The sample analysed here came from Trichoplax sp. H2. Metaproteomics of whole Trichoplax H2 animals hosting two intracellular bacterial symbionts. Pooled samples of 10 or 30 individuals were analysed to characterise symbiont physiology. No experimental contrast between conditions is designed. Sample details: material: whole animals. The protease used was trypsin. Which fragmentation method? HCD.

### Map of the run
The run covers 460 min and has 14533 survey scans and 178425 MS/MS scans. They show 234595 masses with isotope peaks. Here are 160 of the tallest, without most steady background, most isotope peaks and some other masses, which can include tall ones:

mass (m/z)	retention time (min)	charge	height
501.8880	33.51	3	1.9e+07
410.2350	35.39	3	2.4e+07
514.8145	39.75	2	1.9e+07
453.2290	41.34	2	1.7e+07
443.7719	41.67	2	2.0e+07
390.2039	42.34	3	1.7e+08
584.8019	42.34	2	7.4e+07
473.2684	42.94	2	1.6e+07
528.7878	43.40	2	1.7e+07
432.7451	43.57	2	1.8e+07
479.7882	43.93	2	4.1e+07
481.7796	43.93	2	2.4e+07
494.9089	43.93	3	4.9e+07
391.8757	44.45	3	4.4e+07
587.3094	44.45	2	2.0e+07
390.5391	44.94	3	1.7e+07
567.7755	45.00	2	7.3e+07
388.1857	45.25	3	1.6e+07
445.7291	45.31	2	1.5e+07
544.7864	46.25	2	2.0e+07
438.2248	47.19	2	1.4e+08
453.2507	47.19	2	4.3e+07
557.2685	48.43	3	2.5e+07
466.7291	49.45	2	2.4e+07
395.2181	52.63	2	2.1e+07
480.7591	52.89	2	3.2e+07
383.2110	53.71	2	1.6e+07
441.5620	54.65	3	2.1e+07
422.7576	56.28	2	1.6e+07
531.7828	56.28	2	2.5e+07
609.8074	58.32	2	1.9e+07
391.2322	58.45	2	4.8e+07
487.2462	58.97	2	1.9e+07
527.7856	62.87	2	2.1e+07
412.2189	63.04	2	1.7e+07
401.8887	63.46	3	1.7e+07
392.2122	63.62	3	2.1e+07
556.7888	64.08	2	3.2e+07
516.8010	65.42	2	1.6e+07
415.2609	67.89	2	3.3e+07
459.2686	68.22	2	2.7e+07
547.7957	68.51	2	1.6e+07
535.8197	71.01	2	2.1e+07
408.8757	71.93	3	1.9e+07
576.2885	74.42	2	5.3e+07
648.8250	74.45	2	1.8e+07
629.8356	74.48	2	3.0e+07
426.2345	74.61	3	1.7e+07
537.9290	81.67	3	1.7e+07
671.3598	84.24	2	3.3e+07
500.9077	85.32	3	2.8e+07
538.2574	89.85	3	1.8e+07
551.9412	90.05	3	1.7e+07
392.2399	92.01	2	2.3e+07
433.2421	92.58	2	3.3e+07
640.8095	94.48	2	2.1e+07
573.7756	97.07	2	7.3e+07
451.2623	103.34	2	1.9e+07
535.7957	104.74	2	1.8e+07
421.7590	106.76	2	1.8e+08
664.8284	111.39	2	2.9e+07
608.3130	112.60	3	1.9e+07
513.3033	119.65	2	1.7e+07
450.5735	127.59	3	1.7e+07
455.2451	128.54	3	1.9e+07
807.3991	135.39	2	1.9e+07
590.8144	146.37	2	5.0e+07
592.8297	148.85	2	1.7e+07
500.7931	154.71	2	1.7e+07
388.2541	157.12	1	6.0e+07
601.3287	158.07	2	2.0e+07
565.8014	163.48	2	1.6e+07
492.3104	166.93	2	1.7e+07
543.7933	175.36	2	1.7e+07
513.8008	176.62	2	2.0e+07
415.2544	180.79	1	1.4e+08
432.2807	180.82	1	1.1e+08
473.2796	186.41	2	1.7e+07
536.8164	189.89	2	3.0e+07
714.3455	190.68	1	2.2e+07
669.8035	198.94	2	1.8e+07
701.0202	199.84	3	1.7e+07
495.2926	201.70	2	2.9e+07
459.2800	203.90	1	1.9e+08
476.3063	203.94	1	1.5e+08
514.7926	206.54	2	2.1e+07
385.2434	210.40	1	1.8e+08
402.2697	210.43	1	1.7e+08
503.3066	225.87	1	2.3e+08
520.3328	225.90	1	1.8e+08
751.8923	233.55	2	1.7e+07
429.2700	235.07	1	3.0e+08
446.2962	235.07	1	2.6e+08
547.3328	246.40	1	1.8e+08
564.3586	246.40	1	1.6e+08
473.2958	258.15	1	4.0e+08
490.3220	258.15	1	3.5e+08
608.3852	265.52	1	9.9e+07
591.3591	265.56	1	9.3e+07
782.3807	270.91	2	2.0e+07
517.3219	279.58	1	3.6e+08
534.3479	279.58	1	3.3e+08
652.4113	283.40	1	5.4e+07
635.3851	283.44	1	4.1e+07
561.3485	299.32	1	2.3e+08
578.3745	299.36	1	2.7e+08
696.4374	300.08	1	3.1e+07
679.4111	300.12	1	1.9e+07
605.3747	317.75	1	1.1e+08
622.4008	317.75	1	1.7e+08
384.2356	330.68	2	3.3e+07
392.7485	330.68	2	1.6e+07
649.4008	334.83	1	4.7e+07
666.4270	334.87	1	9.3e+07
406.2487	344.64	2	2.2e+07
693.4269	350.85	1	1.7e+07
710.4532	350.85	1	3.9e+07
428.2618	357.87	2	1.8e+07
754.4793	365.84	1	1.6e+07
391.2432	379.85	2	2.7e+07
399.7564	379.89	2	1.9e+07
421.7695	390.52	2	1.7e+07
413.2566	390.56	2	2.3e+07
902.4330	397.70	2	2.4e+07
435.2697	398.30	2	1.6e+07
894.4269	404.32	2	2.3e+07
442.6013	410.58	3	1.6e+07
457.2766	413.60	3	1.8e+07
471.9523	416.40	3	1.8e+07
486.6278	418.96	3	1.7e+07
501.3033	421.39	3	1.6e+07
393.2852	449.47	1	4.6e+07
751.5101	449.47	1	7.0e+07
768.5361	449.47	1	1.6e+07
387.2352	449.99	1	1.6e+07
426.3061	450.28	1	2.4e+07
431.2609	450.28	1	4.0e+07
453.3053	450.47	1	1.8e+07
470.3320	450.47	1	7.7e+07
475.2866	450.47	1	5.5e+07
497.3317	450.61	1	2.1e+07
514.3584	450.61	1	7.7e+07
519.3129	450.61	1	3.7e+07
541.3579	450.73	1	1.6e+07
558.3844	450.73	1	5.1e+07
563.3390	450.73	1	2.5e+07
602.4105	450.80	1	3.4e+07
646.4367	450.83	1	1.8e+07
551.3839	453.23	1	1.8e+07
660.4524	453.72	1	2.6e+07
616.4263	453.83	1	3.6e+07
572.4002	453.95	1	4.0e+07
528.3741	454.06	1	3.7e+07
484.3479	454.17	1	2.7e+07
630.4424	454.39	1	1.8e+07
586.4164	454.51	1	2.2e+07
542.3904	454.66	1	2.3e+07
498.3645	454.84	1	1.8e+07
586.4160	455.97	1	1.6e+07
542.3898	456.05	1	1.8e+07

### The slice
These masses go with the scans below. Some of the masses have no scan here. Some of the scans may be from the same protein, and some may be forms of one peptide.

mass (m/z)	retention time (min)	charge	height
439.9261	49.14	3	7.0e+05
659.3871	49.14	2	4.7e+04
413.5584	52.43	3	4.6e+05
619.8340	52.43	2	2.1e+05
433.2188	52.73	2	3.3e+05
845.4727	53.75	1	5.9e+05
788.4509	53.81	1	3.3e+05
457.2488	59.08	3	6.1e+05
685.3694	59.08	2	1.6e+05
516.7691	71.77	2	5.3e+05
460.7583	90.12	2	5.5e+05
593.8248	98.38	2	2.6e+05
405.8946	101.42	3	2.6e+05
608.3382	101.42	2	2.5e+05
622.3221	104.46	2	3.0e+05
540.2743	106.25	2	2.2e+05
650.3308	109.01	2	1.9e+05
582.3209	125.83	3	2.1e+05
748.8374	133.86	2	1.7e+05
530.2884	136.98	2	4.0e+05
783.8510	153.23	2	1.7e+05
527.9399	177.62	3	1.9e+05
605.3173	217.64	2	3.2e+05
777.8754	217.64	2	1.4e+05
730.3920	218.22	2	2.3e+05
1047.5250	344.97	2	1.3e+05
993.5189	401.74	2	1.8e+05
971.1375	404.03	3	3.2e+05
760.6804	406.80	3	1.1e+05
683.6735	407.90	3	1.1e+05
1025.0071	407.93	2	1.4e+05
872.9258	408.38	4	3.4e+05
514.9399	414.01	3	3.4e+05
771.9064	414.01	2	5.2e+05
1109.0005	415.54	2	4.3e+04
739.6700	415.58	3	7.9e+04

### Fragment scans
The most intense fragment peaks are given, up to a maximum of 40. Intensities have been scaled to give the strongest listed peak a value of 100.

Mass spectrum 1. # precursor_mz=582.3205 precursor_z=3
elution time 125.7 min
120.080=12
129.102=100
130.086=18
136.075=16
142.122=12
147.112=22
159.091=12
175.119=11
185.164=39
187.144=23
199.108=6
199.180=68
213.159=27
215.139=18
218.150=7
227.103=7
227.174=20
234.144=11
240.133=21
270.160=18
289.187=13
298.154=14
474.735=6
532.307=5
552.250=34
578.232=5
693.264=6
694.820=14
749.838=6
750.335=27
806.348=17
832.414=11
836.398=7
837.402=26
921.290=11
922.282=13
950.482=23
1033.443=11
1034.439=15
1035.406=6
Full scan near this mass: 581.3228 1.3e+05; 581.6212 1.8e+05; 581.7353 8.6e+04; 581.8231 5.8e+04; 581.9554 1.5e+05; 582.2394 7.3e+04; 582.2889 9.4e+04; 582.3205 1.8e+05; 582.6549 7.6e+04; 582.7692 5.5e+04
What each peak is: 147.112 (y1 +K), 234.144 (y2 +S), 532.307 (y5 +AQV), 832.414 (y8 +DNA), 215.139 (b2 +IT), 129.102 (y1-H2O), 130.086 (y1-NH3), 187.144 (a2)
Ranked matches:
- ITTDKQILDNAAQVSK	high

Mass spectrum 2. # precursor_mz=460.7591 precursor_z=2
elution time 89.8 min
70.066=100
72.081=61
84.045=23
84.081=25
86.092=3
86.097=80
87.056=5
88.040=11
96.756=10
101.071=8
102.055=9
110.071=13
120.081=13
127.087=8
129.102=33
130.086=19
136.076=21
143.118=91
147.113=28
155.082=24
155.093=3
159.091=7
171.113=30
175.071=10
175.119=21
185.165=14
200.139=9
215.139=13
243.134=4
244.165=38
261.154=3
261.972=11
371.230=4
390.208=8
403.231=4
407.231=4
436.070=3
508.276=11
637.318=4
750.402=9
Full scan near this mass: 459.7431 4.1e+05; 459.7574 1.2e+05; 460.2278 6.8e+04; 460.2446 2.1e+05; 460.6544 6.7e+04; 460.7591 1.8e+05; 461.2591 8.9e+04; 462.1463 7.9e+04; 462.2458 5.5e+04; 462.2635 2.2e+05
What each peak is: 147.113 (y1 +K), 244.165 (y2 +P), 407.231 (y3 +Y), 508.276 (y4 +T), 637.318 (y5 +E), 750.402 (y6 +L), 171.113 (b2 +AV), 129.102 (y1-H2O), 130.086 (y1-NH3), 143.118 (a2), 215.139 (internal LE-CO), 243.134 (internal LE), 70.066 (immonium P), 72.081 (immonium V), 84.045 (immonium E-H2O), 84.081 (immonium K-NH3), 86.097 (immonium L/I), 102.055 (immonium E), 136.076 (immonium Y)
Ranked matches:
- AVLETYPK	very high

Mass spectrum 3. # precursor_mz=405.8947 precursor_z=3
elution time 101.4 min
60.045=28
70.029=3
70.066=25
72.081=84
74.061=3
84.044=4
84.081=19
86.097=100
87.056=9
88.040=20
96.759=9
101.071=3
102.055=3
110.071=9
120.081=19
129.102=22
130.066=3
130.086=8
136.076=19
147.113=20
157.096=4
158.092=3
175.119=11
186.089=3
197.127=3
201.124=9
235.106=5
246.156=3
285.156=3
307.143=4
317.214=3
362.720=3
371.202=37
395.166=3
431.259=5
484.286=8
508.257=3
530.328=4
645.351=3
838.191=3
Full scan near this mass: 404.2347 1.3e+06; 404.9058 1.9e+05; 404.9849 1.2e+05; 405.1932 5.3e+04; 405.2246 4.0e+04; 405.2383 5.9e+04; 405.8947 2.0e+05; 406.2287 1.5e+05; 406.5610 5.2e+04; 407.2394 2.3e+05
What each peak is: 147.113 (y1 +K), 74.061 (y1 2+), 317.214 (y3 +AV), 431.259 (y4 +N), 530.328 (y5 +V), 645.351 (y6 +D), 371.202 (b3 +RVD), 484.286 (b4 +L), 129.102 (y1-H2O), 130.086 (y1-NH3), 120.081 (b2-NH3 2+), 201.124 (internal LS), 285.156 (internal VNA), 60.045 (immonium S), 72.081 (immonium V), 84.081 (immonium K-NH3), 86.097 (immonium L/I), 87.056 (immonium N), 88.040 (immonium D)
Ranked matches:
- RVDLSDVNAVK	very high

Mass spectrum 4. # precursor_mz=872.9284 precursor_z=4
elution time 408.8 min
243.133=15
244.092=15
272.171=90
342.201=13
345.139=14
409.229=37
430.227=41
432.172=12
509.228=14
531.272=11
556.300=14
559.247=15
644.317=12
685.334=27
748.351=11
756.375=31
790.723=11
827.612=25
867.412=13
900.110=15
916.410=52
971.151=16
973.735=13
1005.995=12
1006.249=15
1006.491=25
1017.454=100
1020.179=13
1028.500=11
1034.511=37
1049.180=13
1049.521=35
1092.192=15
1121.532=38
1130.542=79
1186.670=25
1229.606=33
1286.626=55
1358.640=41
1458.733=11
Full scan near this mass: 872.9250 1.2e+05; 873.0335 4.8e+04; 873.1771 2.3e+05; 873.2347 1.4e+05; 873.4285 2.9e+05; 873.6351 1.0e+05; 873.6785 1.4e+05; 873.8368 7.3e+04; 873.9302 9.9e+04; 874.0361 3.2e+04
What each peak is: 272.171 (y2 +PR), 409.229 (y3 +H), 556.300 (y4 +F), 685.334 (y5 +E), 756.375 (y6 +A), 916.410 (y7 +C(cam)), 1017.454 (y8 +T), 509.228 (y8 2+), 1130.542 (y9 +I), 1229.606 (y10 +V), 1358.640 (y11 +E), 1121.532 (y19 2+), 790.723 (y20 3+ +K), 345.139 (b3 +TDQ), 432.172 (b4 +S), 243.133 (internal EL), 244.092 (internal DQ), 342.201 (internal ELV)
Ranked matches:
- TDQSFNVVDIKPANMEELVEVITC(cam)AEFHPR	high

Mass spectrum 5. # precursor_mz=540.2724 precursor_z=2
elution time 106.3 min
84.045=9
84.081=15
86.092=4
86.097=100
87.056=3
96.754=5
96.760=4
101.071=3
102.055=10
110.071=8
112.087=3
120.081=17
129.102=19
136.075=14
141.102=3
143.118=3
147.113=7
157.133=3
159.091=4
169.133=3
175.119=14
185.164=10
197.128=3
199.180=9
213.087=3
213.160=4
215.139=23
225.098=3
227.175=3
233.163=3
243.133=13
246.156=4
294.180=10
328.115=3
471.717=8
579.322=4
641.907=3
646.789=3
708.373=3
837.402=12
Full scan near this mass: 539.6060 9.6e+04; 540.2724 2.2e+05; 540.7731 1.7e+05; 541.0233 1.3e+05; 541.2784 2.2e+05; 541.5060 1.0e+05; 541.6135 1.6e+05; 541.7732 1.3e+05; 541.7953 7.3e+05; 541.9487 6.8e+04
What each peak is: 175.119 (y1 +R), 246.156 (y2 +A), 579.322 (y5 +YGL), 837.402 (y7 +EE), 243.133 (b2 +LE), 215.139 (a2), 84.045 (immonium E-H2O), 86.097 (immonium L/I), 102.055 (immonium E), 112.087 (immonium R-NH3), 136.075 (immonium Y)
Ranked matches:
- LEEEYGLAR	very high

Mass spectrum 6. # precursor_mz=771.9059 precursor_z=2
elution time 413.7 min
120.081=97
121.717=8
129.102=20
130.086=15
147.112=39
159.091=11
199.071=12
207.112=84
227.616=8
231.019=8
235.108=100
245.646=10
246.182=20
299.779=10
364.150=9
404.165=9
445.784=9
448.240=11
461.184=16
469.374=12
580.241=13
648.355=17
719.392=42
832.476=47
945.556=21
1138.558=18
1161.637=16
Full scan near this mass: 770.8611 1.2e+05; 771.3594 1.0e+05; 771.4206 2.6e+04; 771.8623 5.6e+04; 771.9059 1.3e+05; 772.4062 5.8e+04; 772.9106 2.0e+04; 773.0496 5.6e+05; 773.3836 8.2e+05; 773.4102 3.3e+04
What each peak is: 147.112 (y1 +K), 246.182 (y2 +V), 448.240 (y4 +SD), 648.355 (y6 +SI), 719.392 (y7 +A), 832.476 (y8 +I), 945.556 (y9 +I), 1161.637 (y11 +SE), 235.108 (b2 +SF), 129.102 (y1-H2O), 130.086 (y1-NH3), 580.241 (b5-H2O), 207.112 (a2), 364.150 (internal FSE), 120.081 (immonium F)
Ranked matches:
- SFFSEIIASISDVK	very high

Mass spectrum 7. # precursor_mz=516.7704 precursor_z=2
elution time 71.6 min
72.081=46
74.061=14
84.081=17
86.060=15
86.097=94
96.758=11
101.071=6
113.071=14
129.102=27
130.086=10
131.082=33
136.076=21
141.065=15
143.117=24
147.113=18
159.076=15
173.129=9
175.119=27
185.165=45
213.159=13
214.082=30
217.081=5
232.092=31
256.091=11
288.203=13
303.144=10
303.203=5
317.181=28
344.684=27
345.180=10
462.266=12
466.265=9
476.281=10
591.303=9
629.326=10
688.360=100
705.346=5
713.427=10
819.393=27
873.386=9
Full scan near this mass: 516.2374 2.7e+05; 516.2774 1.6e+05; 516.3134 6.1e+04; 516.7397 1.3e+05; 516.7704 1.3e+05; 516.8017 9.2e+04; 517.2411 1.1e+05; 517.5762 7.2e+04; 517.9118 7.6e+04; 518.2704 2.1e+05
What each peak is: 175.119 (y1 +R), 462.266 (y4 +TSV), 591.303 (y5 +E), 688.360 (y6 +P), 344.684 (y6 2+), 232.092 (b3 +SSG), 345.180 (b4 +I), 214.082 (b3-H2O), 317.181 (a4), 72.081 (immonium V), 74.061 (immonium T), 86.097 (immonium L/I)
Ranked matches:
- SSGIPETSVR	very high

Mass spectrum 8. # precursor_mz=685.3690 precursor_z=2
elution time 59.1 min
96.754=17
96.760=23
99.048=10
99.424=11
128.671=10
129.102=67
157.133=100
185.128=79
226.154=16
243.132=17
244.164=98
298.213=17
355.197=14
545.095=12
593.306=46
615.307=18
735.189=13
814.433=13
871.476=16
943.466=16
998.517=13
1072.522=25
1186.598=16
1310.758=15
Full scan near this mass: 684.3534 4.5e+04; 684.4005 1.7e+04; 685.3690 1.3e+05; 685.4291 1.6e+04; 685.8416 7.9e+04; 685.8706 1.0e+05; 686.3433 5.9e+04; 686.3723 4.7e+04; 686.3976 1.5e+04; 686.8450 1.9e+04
What each peak is: 244.164 (y2 +PK), 615.307 (y5 +QDQ), 814.433 (y7 +AK), 943.466 (y8 +E), 1072.522 (y9 +E), 593.306 (y10 2+ +I), 185.128 (b2 +AI), 298.213 (b3 +I), 998.517 (b9), 129.102 (y1-H2O), 226.154 (y2-H2O), 355.197 (y3-NH3), 157.133 (a2), 243.132 (internal IE)
Ranked matches:
- AIIEEAKQDQPK	very high

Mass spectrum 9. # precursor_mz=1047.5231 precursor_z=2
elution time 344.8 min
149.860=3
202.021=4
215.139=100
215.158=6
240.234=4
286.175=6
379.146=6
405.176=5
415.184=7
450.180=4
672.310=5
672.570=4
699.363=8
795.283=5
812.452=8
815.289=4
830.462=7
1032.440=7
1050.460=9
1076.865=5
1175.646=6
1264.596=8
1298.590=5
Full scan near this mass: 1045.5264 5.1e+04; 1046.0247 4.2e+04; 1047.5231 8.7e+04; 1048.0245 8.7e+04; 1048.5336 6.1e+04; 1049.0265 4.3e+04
What each peak is: no assignments
Ranked matches: none found

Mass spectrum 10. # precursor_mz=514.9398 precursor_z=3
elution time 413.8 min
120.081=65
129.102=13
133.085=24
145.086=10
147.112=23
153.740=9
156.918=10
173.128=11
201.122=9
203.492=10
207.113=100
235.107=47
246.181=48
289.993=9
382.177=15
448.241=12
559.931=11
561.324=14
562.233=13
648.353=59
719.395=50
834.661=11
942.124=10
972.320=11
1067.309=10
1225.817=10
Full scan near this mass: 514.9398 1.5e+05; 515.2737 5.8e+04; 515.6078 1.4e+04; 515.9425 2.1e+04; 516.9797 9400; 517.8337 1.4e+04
The same neutral mass as scan 6, in a different charge state and at about the same time. Recurring here: that scan's b2, y1, y2, y4, y6 and y7.
What each peak is: 147.112 (y1 +K), 246.181 (y2 +V), 448.241 (y4 +SD), 561.324 (y5 +I), 648.353 (y6 +S), 719.395 (y7 +A), 235.107 (b2 +SF), 382.177 (b3 +F), 129.102 (y1-H2O), 207.113 (a2), 173.128 (internal SI-CO), 201.122 (internal SI), 120.081 (immonium F)
Ranked matches:
- SFFSEIIASISDVK	very high

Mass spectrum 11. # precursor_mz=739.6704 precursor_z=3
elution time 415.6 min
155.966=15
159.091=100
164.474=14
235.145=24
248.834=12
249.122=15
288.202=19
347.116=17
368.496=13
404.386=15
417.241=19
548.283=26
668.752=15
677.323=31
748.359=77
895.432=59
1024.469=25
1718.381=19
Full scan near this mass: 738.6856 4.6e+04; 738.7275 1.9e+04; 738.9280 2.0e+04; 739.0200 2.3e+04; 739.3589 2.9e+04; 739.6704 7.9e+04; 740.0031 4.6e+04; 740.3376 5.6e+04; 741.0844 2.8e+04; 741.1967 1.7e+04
What each peak is: 288.202 (y2 +LR), 417.241 (y3 +E), 548.283 (y4 +M), 895.432 (y7 +FAE), 1024.469 (y8 +E), 677.323 (b6), 748.359 (b7 +A), 235.145 (a2), 347.116 (internal WC(cam)), 159.091 (immonium W)
Ranked matches:
- YVDDLAAVWC(cam)EFAEMELR	high

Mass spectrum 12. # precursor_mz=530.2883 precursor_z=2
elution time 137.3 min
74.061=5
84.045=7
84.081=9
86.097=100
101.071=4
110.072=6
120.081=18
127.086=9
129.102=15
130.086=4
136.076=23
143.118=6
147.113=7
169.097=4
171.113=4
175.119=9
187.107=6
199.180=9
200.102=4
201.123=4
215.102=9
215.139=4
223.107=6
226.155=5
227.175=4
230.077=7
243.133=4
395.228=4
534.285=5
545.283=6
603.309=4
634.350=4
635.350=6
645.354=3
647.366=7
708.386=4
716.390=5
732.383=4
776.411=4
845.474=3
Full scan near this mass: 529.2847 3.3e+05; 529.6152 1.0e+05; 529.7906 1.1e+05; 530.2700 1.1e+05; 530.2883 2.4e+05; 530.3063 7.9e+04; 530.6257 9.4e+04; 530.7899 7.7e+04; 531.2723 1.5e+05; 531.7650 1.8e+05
Compared with scan 3, the neutral mass is about 156.10 Da lighter. The peaks in common include that scan's y1 and y6. Shifted by that mass: scan 3's b3 to 215.102 (b2 here).
What each peak is: 147.113 (y1 +K), 645.354 (y6), 732.383 (y7 +S), 845.474 (y8 +L), 215.102 (b2 +VD), 129.102 (y1-H2O), 130.086 (y1-NH3), 187.107 (a2), 84.081 (immonium K-NH3), 86.097 (immonium L/I)
Ranked matches:
- VDLSDVNAVK	high

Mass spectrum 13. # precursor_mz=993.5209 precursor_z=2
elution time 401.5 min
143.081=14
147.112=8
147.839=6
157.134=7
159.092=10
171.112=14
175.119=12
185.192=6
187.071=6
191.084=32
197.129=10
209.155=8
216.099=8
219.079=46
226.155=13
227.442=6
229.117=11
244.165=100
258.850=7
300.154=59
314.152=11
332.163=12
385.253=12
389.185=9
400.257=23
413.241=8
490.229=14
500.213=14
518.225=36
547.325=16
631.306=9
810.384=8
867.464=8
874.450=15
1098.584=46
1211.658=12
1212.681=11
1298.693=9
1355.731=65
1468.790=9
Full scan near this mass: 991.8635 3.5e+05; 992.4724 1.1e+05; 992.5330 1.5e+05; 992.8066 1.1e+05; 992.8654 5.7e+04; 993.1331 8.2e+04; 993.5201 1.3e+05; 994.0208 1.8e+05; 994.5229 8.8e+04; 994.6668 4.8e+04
What each peak is: 147.112 (y1 +K), 244.165 (y2 +P), 400.257 (y4 +GV), 547.325 (y5 +F), 1098.584 (y10), 1211.658 (y11 +L), 1298.693 (y12 +S), 1355.731 (y13 +G), 1468.790 (y14 +I), 219.079 (b2 +SM), 332.163 (b3 +L), 389.185 (b4 +G), 518.225 (b5 +E), 631.306 (b6 +I), 226.155 (y2-H2O), 314.152 (b3-H2O), 500.213 (b5-H2O), 191.084 (a2), 490.229 (a5), 171.112 (internal LG), 187.071 (internal GE), 197.129 (internal VP), 300.154 (internal LGE), 413.241 (internal LGEI)
Ranked matches:
- SMLGEIGSLSTSYIFGVPK	very high

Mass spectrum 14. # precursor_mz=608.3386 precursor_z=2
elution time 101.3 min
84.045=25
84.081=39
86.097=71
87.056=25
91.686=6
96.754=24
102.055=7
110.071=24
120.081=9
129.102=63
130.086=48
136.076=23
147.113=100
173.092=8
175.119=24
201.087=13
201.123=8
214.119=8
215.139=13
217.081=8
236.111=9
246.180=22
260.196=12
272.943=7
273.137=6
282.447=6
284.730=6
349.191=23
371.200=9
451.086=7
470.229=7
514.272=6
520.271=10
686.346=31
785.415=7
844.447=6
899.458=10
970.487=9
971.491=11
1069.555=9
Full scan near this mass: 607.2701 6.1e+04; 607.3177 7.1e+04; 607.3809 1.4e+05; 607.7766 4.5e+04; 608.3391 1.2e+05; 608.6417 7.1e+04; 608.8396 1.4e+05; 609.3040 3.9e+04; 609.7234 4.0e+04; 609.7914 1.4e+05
What each peak is: 147.113 (y1 +K), 246.180 (y2 +V), 371.200 (b3 +RVD), 686.346 (b6 +LSD), 785.415 (b7 +V), 899.458 (b8 +N), 970.487 (b9 +A), 1069.555 (b10 +V), 129.102 (y1-H2O), 130.086 (y1-NH3), 201.123 (internal LS), 214.119 (internal VN), 84.081 (immonium K-NH3), 86.097 (immonium L/I), 87.056 (immonium N), 971.491 (b9 isotope)
Ranked matches:
- RVDLSDVNAVK	very high

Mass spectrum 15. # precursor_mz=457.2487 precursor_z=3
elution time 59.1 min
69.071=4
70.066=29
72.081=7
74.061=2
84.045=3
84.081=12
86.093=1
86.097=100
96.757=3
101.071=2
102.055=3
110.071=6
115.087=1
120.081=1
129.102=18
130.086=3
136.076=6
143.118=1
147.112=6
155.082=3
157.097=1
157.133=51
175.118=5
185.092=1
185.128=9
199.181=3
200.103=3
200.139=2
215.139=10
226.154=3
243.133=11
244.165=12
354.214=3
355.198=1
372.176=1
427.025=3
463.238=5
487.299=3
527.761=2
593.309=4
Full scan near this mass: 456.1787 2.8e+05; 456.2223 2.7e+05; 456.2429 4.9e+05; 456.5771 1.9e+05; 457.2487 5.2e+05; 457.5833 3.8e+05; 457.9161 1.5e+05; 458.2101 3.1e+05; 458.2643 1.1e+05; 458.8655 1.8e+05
The same neutral mass as scan 8, in a different charge state and at about the same time. The peaks in common include that scan's b2, y2 and y10 2+.
What each peak is: 147.112 (y1 +K), 74.061 (y1 2+), 244.165 (y2 +P), 593.309 (y10 2+), 185.128 (b2 +AI), 129.102 (y1-H2O), 130.086 (y1-NH3), 226.154 (y2-H2O), 354.214 (y3-H2O), 355.198 (y3-NH3), 463.238 (y8-H2O 2+), 527.761 (y9-H2O 2+), 157.133 (a2), 200.139 (internal AK), 215.139 (internal IE-CO), 243.133 (internal IE), 372.176 (internal IEE), 70.066 (immonium P), 84.045 (immonium E-H2O), 84.081 (immonium K-NH3), 86.097 (immonium L/I), 101.071 (immonium Q), 102.055 (immonium E)
Ranked matches:
- AIIEEAKQDQPK	high

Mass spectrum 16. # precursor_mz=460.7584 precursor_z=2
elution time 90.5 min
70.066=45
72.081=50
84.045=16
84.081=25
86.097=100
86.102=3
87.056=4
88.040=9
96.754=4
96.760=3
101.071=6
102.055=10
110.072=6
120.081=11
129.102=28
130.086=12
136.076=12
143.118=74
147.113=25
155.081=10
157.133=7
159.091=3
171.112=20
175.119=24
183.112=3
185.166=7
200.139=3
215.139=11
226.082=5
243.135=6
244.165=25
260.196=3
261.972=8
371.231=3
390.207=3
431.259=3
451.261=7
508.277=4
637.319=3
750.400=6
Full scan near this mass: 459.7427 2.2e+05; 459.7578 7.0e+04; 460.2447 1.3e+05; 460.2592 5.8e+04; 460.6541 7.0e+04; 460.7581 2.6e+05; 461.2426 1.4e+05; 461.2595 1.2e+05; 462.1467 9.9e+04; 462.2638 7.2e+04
The same precursor as scan 2. Recurring here: that scan's b2, y1, y2, y4, y5 and y6.
What each peak is: 147.113 (y1 +K), 244.165 (y2 +P), 508.277 (y4 +TY), 637.319 (y5 +E), 750.400 (y6 +L), 171.112 (b2 +AV), 129.102 (y1-H2O), 130.086 (y1-NH3), 143.118 (a2), 215.139 (internal LE-CO), 243.135 (internal LE), 70.066 (immonium P), 72.081 (immonium V), 84.045 (immonium E-H2O), 84.081 (immonium K-NH3), 86.097 (immonium L/I), 102.055 (immonium E), 136.076 (immonium Y)
Ranked matches:
- AVLETYPK	very high

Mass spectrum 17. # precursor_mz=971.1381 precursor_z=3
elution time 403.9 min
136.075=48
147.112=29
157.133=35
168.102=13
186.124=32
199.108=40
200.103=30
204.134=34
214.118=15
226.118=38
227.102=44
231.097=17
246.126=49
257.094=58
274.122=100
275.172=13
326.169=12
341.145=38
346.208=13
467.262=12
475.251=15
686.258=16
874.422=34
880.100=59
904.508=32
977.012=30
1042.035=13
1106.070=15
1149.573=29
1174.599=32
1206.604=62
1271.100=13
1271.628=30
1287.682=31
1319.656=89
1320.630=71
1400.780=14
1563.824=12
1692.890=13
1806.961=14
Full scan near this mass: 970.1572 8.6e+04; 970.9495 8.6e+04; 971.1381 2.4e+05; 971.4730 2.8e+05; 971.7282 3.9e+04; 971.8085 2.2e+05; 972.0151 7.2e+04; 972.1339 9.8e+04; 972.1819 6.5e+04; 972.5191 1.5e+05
What each peak is: 147.112 (y1 +K), 204.134 (y2 +G), 275.172 (y3 +A), 346.208 (y4 +A), 475.251 (y5 +E), 1174.599 (y11), 1287.682 (y12 +L), 1400.780 (y13 +L), 1563.824 (y14 +Y), 1692.890 (y15 +E), 977.012 (y17 2+ +FI), 1106.070 (y19 2+ +EE), 1149.573 (y20 2+ +S), 1206.604 (y21 2+ +N), 1271.100 (y22 2+ +E), 1319.656 (y23 2+ +P), 880.100 (y23 3+), 274.122 (b2 +LC(cam)), 186.124 (y2-H2O), 246.126 (a2), 199.108 (internal PE-CO), 200.103 (internal AAG), 227.102 (internal PE), 341.145 (internal PEN), 686.258 (internal PENSEE), 136.075 (immonium Y)
Ranked matches:
- LC(cam)PENSEEFIEYLLSIDRIDEAAGK	very high

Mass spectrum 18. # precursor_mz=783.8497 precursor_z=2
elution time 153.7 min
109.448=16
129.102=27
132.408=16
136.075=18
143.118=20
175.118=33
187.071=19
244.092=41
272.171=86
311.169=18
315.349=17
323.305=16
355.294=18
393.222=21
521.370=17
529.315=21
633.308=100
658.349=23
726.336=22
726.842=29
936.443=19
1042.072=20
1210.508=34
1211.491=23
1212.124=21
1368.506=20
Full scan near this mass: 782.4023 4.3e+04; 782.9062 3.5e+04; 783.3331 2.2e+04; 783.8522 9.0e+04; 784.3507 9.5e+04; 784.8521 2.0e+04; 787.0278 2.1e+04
What each peak is: 175.118 (y1 +R), 272.171 (y2 +P), 529.315 (y5 +SGL), 658.349 (y6 +E), 936.443 (y8 +YD), 1210.508 (y10 +NC(cam)), 187.071 (b2 +AD), 244.092 (b3 +G), 136.075 (immonium Y)
Ranked matches:
- ADGLNC(cam)YDESGLPR	very high

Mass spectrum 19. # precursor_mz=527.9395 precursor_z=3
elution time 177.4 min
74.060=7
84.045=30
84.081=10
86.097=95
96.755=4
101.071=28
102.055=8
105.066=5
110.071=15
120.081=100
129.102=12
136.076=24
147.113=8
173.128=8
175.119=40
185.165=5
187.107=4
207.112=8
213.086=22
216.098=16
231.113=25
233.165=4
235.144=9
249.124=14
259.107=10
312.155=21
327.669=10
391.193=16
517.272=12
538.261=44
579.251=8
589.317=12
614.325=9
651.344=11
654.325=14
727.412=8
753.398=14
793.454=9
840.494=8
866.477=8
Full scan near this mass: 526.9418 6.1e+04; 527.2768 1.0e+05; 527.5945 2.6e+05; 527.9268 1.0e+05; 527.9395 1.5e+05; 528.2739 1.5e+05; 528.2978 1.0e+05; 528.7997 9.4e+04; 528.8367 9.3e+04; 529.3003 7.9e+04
What each peak is: 175.119 (y1 +R), 517.272 (y5), 654.325 (y6 +H), 327.669 (y6 2+), 753.398 (y7 +V), 866.477 (y8 +I), 589.317 (y11 2+ +PDV), 259.107 (b2-H2O), 102.055 (a1), 249.124 (a2), 213.086 (internal PD), 312.155 (internal PDV), 84.045 (immonium E-H2O), 86.097 (immonium L/I), 101.071 (immonium Q), 110.071 (immonium H), 120.081 (immonium F)
Ranked matches:
- EFQPDVIVHAAAER	high

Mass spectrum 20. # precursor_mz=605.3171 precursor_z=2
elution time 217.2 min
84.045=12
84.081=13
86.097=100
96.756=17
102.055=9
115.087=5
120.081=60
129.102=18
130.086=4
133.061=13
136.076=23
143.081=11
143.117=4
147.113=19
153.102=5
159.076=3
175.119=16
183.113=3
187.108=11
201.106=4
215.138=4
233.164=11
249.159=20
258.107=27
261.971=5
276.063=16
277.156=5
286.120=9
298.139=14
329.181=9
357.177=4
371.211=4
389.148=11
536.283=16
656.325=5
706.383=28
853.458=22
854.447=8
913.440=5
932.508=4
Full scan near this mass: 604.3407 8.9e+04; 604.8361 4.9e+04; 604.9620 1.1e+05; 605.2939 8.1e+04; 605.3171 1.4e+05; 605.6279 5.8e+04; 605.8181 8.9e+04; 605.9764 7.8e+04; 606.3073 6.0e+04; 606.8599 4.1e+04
What each peak is: 175.119 (y1 +R), 536.283 (y4 +PYT), 706.383 (y6 +GL), 853.458 (y7 +F), 143.081 (b2 +AA), 258.107 (b3 +D), 357.177 (b4 +V), 115.087 (a2), 329.181 (a4), 86.097 (immonium L/I), 120.081 (immonium F), 136.076 (immonium Y)
Ranked matches:
- AADVFGLPYTR	very high

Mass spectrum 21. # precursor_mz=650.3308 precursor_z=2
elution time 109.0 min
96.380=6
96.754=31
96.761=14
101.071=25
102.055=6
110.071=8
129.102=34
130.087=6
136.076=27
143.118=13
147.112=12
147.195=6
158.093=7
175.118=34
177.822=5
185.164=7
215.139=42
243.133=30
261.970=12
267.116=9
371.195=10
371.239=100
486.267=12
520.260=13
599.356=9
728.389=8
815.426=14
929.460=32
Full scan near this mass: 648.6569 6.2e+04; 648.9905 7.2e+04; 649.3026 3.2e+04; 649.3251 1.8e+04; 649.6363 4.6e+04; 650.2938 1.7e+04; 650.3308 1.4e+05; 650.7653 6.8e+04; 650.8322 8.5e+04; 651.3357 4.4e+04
What each peak is: 175.118 (y1 +R), 371.239 (y3 +PV), 486.267 (y4 +D), 599.356 (y5 +L), 728.389 (y6 +E), 815.426 (y7 +S), 929.460 (y8 +N), 243.133 (b2 +LE), 371.195 (b3 +Q), 158.093 (y1-NH3), 520.260 (y9-H2O 2+), 215.139 (a2), 101.071 (immonium Q), 102.055 (immonium E)
Ranked matches:
- LEQNSELDPVR	very high

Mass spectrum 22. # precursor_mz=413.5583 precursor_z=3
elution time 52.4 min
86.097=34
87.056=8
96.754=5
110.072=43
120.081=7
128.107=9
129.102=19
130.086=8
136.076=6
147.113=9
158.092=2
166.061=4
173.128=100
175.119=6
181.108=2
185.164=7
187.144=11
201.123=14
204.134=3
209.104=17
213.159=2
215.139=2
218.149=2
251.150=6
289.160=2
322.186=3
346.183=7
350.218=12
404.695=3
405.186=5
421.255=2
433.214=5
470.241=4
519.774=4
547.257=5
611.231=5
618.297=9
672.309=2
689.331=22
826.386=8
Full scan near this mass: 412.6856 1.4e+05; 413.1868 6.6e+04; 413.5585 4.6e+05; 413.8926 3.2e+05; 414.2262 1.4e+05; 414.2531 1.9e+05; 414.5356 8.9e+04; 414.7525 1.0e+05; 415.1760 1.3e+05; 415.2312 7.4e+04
What each peak is: 175.119 (y1 +R), 289.160 (y3 +GG), 346.183 (y4 +G), 433.214 (y5 +S), 547.257 (y6 +N), 618.297 (y7 +A), 689.331 (y8 +A), 826.386 (y9 +H), 470.241 (y10 2+ +I), 519.774 (y11 2+ +V), 201.123 (b2 +SI), 158.092 (y1-NH3), 672.309 (y8-NH3), 404.695 (y9-H2O 2+), 405.186 (y9-NH3 2+), 173.128 (a2), 181.108 (internal HA-CO), 185.164 (internal IV-CO), 209.104 (internal HA), 213.159 (internal IV), 251.150 (internal IH), 322.186 (internal IHA), 350.218 (internal VIH), 421.255 (internal VIHA), 86.097 (immonium L/I), 87.056 (immonium N), 110.072 (immonium H)
Ranked matches:
- SIVIHAANSGGGR	very high

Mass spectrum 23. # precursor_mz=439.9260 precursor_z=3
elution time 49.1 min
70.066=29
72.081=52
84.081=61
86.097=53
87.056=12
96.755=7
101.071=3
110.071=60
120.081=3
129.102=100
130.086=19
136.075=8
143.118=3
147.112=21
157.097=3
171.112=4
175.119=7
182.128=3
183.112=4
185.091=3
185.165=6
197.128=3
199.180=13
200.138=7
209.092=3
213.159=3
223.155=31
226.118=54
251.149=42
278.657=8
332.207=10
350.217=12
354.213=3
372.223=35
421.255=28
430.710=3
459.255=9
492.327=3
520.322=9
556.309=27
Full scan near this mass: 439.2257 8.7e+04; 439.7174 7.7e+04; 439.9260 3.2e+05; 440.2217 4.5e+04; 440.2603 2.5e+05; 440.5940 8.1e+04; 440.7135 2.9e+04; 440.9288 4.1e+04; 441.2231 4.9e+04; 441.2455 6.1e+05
What each peak is: 147.112 (y1 +K), 372.223 (y4 +PGA), 459.255 (y5 +S), 556.309 (y6 +P), 278.657 (y6 2+), 251.149 (b2 +HL), 350.217 (b3 +V), 421.255 (b4 +A), 520.322 (b5 +V), 129.102 (y1-H2O), 130.086 (y1-NH3), 200.138 (y2-H2O), 354.213 (y4-H2O), 332.207 (b3-H2O), 223.155 (a2), 492.327 (a5), 143.118 (internal VA-CO), 157.097 (internal PS-CO), 171.112 (internal VA), 185.091 (internal PS), 185.165 (internal LV-CO), 213.159 (internal LV), 226.118 (internal PGA), 70.066 (immonium P), 72.081 (immonium V), 84.081 (immonium K-NH3), 86.097 (immonium L/I), 87.056 (immonium N), 110.071 (immonium H)
Ranked matches:
- HLVAVNKPSPGAK	very high

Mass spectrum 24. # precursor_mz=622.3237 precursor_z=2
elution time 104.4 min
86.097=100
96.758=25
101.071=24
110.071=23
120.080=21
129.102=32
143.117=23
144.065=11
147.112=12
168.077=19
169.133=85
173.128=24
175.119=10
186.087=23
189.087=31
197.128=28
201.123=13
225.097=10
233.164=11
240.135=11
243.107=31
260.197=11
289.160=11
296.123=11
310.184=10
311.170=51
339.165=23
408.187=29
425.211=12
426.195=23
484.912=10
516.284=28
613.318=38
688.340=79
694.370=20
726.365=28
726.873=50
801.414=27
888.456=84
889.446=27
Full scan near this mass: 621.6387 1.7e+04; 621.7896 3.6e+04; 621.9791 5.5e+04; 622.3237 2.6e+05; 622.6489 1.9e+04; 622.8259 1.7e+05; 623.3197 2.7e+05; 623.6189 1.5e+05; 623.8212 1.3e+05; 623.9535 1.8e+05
What each peak is: 175.119 (y1 +R), 289.160 (y2 +N), 516.284 (y4 +QV), 688.340 (y6 +GD), 801.414 (y7 +I), 888.456 (y8 +S), 186.087 (b2 +QG), 243.107 (b3 +G), 168.077 (b2-H2O), 225.097 (b3-H2O), 339.165 (b4-NH3), 425.211 (b5-H2O), 426.195 (b5-NH3), 101.071 (a1), 613.318 (parent-H2O 2+), 173.128 (internal IS-CO), 201.123 (internal IS), 86.097 (immonium L/I)
Ranked matches:
- QGGISIGDQVNR	very high

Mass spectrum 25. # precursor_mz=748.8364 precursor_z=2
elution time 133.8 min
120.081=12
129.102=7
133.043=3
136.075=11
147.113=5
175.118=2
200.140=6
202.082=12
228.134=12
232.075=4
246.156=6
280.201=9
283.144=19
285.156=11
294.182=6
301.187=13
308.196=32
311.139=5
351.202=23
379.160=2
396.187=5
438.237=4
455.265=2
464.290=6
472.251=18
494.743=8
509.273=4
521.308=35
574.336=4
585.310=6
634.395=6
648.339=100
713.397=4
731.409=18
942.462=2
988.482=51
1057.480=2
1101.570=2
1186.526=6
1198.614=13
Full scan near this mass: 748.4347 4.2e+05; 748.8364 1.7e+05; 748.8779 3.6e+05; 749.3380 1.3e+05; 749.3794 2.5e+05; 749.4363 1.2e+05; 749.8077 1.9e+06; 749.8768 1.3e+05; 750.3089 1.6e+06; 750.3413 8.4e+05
What each peak is: 175.118 (y1 +R), 246.156 (y2 +A), 472.251 (y4 +PE), 713.397 (y6 +QL), 942.462 (y8 +ND), 1057.480 (y9 +D), 1186.526 (y10 +E), 311.139 (b2 +FY), 283.144 (a2), 120.081 (immonium F), 136.075 (immonium Y)
Ranked matches:
- FYEDNDQLPEAR	very high
Apparently also in the isolation window: SNPPIPGSYSPQPR (2+), giving 202.082 (b2), 396.187 (b4), 509.273 (b5), 988.482 (y9), 1101.570 (y10), 1198.614 (y11)

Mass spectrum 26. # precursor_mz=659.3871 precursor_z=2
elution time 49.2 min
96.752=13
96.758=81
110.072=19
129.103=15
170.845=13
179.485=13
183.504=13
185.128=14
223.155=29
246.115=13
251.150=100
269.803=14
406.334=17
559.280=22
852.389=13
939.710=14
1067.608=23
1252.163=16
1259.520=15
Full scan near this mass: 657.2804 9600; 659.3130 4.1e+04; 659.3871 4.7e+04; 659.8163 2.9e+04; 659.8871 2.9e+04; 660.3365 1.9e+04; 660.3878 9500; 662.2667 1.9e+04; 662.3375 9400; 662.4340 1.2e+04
What each peak is: 1067.608 (y11), 251.150 (b2 +HL), 129.103 (y1-H2O), 223.155 (a2), 110.072 (immonium H)
Ranked matches:
- HLVAVNKPSPGAK	low

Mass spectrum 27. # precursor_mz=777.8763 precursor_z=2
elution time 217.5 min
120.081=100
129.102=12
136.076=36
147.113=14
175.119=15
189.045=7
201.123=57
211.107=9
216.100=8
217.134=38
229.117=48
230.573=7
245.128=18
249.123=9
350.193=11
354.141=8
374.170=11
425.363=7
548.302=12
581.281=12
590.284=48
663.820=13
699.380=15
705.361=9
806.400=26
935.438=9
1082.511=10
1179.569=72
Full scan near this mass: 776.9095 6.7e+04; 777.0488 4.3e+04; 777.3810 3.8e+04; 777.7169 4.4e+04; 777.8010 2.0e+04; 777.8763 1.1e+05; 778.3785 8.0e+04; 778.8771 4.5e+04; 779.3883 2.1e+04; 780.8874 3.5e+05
What each peak is: 175.119 (y1 +R), 705.361 (y6), 806.400 (y7 +T), 935.438 (y8 +E), 1082.511 (y9 +F), 1179.569 (y10 +P), 590.284 (y10 2+), 663.820 (y11 2+ +F), 229.117 (b2 +EV), 581.281 (y10-H2O 2+), 211.107 (b2-H2O), 201.123 (a2), 217.134 (internal FP-CO), 245.128 (internal FP), 374.170 (internal PFE), 120.081 (immonium F)
Ranked matches:
- EVFPFETTTDNVR	very high

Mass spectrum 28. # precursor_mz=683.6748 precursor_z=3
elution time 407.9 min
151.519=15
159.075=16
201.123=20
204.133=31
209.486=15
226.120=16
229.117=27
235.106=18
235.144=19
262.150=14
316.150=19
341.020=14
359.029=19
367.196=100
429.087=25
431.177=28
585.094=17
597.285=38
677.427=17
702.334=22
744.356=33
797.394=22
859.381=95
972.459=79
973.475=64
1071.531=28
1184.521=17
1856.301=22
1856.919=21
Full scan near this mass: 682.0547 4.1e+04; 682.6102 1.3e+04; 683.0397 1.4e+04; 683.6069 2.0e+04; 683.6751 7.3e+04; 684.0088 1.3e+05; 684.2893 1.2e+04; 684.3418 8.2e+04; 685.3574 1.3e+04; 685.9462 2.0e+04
What each peak is: 204.133 (y2 +GK), 367.196 (y3 +Y), 597.285 (y5 +TE), 744.356 (y6 +F), 859.381 (y7 +D), 972.459 (y8 +L), 1071.531 (y9 +V), 159.075 (b2 +SA), 797.394 (b8-H2O), 201.123 (internal IS), 229.117 (internal DL), 316.150 (internal ISD), 431.177 (internal SDLD)
Ranked matches:
- SAISDLDLYVLDFTEYGK	very high

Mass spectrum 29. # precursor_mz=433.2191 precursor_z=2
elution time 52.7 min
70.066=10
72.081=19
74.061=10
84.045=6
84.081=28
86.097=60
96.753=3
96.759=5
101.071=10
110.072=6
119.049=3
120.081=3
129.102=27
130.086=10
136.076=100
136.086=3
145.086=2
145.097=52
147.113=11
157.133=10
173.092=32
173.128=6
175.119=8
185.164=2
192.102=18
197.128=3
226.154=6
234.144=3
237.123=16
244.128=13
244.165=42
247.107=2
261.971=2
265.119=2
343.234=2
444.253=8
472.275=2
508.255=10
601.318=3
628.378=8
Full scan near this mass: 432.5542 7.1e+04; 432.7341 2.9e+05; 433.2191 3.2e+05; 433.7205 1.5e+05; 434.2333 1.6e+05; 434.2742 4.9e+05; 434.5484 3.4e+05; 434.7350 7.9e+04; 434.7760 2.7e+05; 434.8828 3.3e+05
What each peak is: 147.113 (y1 +K), 244.165 (y2 +P), 343.234 (y3 +V), 472.275 (y4 +E), 601.318 (y5 +E), 265.119 (b2 +YT), 129.102 (y1-H2O), 130.086 (y1-NH3), 226.154 (y2-H2O), 247.107 (b2-H2O), 237.123 (a2), 70.066 (immonium P), 72.081 (immonium V), 74.061 (immonium T), 84.045 (immonium E-H2O), 84.081 (immonium K-NH3), 136.076 (immonium Y)
Ranked matches:
- YTEEVPK	very high

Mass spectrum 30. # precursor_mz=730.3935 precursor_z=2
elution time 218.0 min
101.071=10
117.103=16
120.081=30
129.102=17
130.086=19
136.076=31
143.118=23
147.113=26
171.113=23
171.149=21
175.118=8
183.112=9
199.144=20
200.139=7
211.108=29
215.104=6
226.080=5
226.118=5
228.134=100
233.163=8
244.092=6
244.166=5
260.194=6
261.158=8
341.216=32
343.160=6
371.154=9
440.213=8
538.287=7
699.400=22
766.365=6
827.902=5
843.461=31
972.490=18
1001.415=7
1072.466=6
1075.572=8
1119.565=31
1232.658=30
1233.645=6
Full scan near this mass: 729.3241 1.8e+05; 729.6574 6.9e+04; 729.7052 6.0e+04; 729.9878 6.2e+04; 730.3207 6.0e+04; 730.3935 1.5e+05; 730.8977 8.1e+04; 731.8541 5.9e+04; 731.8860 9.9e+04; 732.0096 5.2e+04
What each peak is: 147.113 (y1 +K), 260.194 (y2 +I), 699.400 (y6), 843.461 (y8 +GS), 972.490 (y9 +E), 1119.565 (y10 +F), 1232.658 (y11 +L), 228.134 (b2 +VQ), 341.216 (b3 +L), 129.102 (y1-H2O), 130.086 (y1-NH3), 211.108 (b2-NH3), 200.139 (a2), 215.104 (internal DV), 226.118 (internal PQ), 233.163 (internal LF-CO), 244.092 (internal QD), 261.158 (internal LF), 343.160 (internal QDV), 371.154 (internal EGSP), 440.213 (internal PQDV), 101.071 (immonium Q), 120.081 (immonium F)
Ranked matches:
- VQLFEGSPQDVIK	very high

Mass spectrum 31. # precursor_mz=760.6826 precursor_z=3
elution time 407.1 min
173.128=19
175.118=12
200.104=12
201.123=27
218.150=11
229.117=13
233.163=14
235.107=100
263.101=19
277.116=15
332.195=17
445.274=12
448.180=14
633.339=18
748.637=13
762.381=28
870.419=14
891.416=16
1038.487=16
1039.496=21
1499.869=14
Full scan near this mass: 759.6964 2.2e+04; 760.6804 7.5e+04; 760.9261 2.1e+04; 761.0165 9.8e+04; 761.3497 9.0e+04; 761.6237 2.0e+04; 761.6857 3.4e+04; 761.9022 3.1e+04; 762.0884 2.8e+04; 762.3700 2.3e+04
What each peak is: 218.150 (y2 +AK), 332.195 (y3 +N), 445.274 (y4 +L), 633.339 (y6 +GM), 762.381 (y7 +E), 891.416 (y8 +E), 1038.487 (y9 +F), 263.101 (b2 +DF), 448.180 (b4 +GQ), 201.123 (y2-NH3), 235.107 (a2), 200.104 (internal AQ), 277.116 (internal FE), 1039.496 (y9 isotope)
Ranked matches:
- DFGQVFDAYAQFEEGMLNAK	high

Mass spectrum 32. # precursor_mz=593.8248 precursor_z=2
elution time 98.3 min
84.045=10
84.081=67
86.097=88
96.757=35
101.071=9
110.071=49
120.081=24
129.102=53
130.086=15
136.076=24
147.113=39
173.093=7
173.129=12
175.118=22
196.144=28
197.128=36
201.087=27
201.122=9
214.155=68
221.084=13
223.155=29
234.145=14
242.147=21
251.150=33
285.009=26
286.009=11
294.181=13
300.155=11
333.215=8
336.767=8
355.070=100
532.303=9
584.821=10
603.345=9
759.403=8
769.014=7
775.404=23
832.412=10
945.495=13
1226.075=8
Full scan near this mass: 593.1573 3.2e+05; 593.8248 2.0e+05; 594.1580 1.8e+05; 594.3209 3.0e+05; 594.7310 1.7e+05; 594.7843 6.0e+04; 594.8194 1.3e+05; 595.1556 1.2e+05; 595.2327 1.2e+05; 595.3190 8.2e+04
Against scan 1, the neutral mass is about 558.30 Da lighter. Shared peaks include scan 1's y1, y2, y5 and y8.
What each peak is: 147.113 (y1 +K), 234.145 (y2 +S), 333.215 (y3 +V), 532.303 (y5 +AQ), 603.345 (y6 +A), 832.412 (y8 +DN), 945.495 (y9 +L), 242.147 (b2 +QI), 129.102 (y1-H2O), 130.086 (y1-NH3), 101.071 (a1), 214.155 (a2), 584.821 (parent-H2O 2+), 84.045 (immonium Q-NH3), 84.081 (immonium K-NH3), 86.097 (immonium L/I)
Ranked matches:
- QILDNAAQVSK	very high

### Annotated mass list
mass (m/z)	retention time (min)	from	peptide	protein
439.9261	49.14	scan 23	HLVAVNKPSPGAK	Methionine adenosyltransferase 2 subunit beta (B3RYK5)
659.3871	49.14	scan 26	HLVAVNKPSPGAK (uncertain)	Methionine adenosyltransferase 2 subunit beta (B3RYK5), if the peptide is right
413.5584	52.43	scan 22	SIVIHAANSGGGR	Superoxide dismutase copper/zinc binding domain-containing protein (B3S3A9)
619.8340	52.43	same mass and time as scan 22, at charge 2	SIVIHAANSGGGR	Superoxide dismutase copper/zinc binding domain-containing protein (B3S3A9)
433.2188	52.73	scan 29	YTEEVPK	UDP-glucuronosyltransferase (B3SCS2)
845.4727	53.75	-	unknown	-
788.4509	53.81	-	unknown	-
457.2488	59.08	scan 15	AIIEEAKQDQPK	Pre-mRNA-splicing factor SYF1 (B3RP50)
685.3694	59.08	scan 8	AIIEEAKQDQPK	Pre-mRNA-splicing factor SYF1 (B3RP50)
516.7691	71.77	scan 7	SSGIPETSVR	Pre-mRNA-splicing factor SYF1 (B3RP50)
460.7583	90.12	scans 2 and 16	AVLETYPK	Methionine adenosyltransferase 2 subunit beta (B3RYK5)
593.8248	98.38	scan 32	QILDNAAQVSK	UDP-glucuronosyltransferase (B3SCS2)
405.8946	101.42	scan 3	RVDLSDVNAVK	Methionine adenosyltransferase 2 subunit beta (B3RYK5)
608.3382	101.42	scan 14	RVDLSDVNAVK	Methionine adenosyltransferase 2 subunit beta (B3RYK5)
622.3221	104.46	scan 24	QGGISIGDQVNR	Superoxide dismutase copper/zinc binding domain-containing protein (B3S3A9)
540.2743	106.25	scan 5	LEEEYGLAR	Pre-mRNA-splicing factor SYF1 (B3RP50)
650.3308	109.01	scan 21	LEQNSELDPVR	Superoxide dismutase copper/zinc binding domain-containing protein (B3S3A9)
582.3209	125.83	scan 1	ITTDKQILDNAAQVSK	UDP-glucuronosyltransferase (B3SCS2)
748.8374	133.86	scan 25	FYEDNDQLPEAR	Pre-mRNA-splicing factor SYF1 (B3RP50)
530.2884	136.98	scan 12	VDLSDVNAVK	Methionine adenosyltransferase 2 subunit beta (B3RYK5)
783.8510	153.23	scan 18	ADGLNC(cam)YDESGLPR	Serine/threonine-protein phosphatase 2A 55 kDa regulatory subunit B (B3S3G1)
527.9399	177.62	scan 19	EFQPDVIVHAAAER	Methionine adenosyltransferase 2 subunit beta (B3RYK5)
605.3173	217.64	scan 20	AADVFGLPYTR	Pre-mRNA-splicing factor SYF1 (B3RP50)
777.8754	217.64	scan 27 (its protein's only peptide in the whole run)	EVFPFETTTDNVR	Globin domain-containing protein (B3RYV6) (rests on one peptide)
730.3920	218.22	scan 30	VQLFEGSPQDVIK	Pre-mRNA-splicing factor SYF1 (B3RP50)
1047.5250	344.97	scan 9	unknown	-
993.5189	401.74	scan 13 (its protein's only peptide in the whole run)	SMLGEIGSLSTSYIFGVPK	NADPH-dependent FMN reductase-like domain-containing protein (B3S9X1) (rests on one peptide)
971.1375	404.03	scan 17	LC(cam)PENSEEFIEYLLSIDRIDEAAGK	Pre-mRNA-splicing factor SYF1 (B3RP50)
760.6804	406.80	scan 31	DFGQVFDAYAQFEEGMLNAK	Pre-mRNA-splicing factor SYF1 (B3RP50)
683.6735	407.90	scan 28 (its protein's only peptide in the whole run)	SAISDLDLYVLDFTEYGK	carnitine O-palmitoyltransferase (B3RV71) (rests on one peptide)
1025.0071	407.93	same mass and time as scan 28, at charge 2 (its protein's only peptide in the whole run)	SAISDLDLYVLDFTEYGK	carnitine O-palmitoyltransferase (B3RV71) (rests on one peptide)
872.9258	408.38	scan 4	TDQSFNVVDIKPANMEELVEVITC(cam)AEFHPR	Serine/threonine-protein phosphatase 2A 55 kDa regulatory subunit B (B3S3G1)
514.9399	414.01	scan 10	SFFSEIIASISDVK	Serine/threonine-protein phosphatase 2A 55 kDa regulatory subunit B (B3S3G1)
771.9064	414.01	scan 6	SFFSEIIASISDVK	Serine/threonine-protein phosphatase 2A 55 kDa regulatory subunit B (B3S3G1)
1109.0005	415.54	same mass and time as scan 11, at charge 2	YVDDLAAVWC(cam)EFAEMELR	Pre-mRNA-splicing factor SYF1 (B3RP50)
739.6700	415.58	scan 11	YVDDLAAVWC(cam)EFAEMELR	Pre-mRNA-splicing factor SYF1 (B3RP50)

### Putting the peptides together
- Scans 1, 29 and 32: 3 peptides of UDP-glucuronosyltransferase (TRIADDRAFT_62077, B3SCS2, Trichoplax adhaerens). These scans cover residues 321-327 and 415-430 of its 514 residues.
- Scans 2, 3, 12, 14, 16, 19 and 23: 5 peptides of Methionine adenosyltransferase 2 subunit beta (TRIADDRAFT_25402, B3RYK5, Trichoplax adhaerens). These scans cover residues 43-53, 58-71, 143-150 and 250-262 of its 298 residues. Scan 26 may belong here too.
- Scans 4, 6, 10 and 18: 3 peptides of Serine/threonine-protein phosphatase 2A 55 kDa regulatory subunit B (TRIADDRAFT_50614, B3S3G1, Trichoplax adhaerens). These scans cover residues 121-134, 198-227 and 269-282 of its 437 residues.
- Scans 5, 7, 8, 11, 15, 17, 20, 25, 30 and 31: 9 peptides of Pre-mRNA-splicing factor SYF1 (TRIADDRAFT_21689, B3RP50, Trichoplax adhaerens). These scans cover residues 144-153, 161-185, 277-296, 350-362, 390-401, 414-431, 588-596, 625-635 and 756-767 of its 833 residues.
- Scans 21, 22 and 24: 3 peptides of Superoxide dismutase copper/zinc binding domain-containing protein (TRIADDRAFT_58654, B3S3A9, Trichoplax adhaerens). These scans cover residues 323-333, 557-568 and 844-856 of its 902 residues.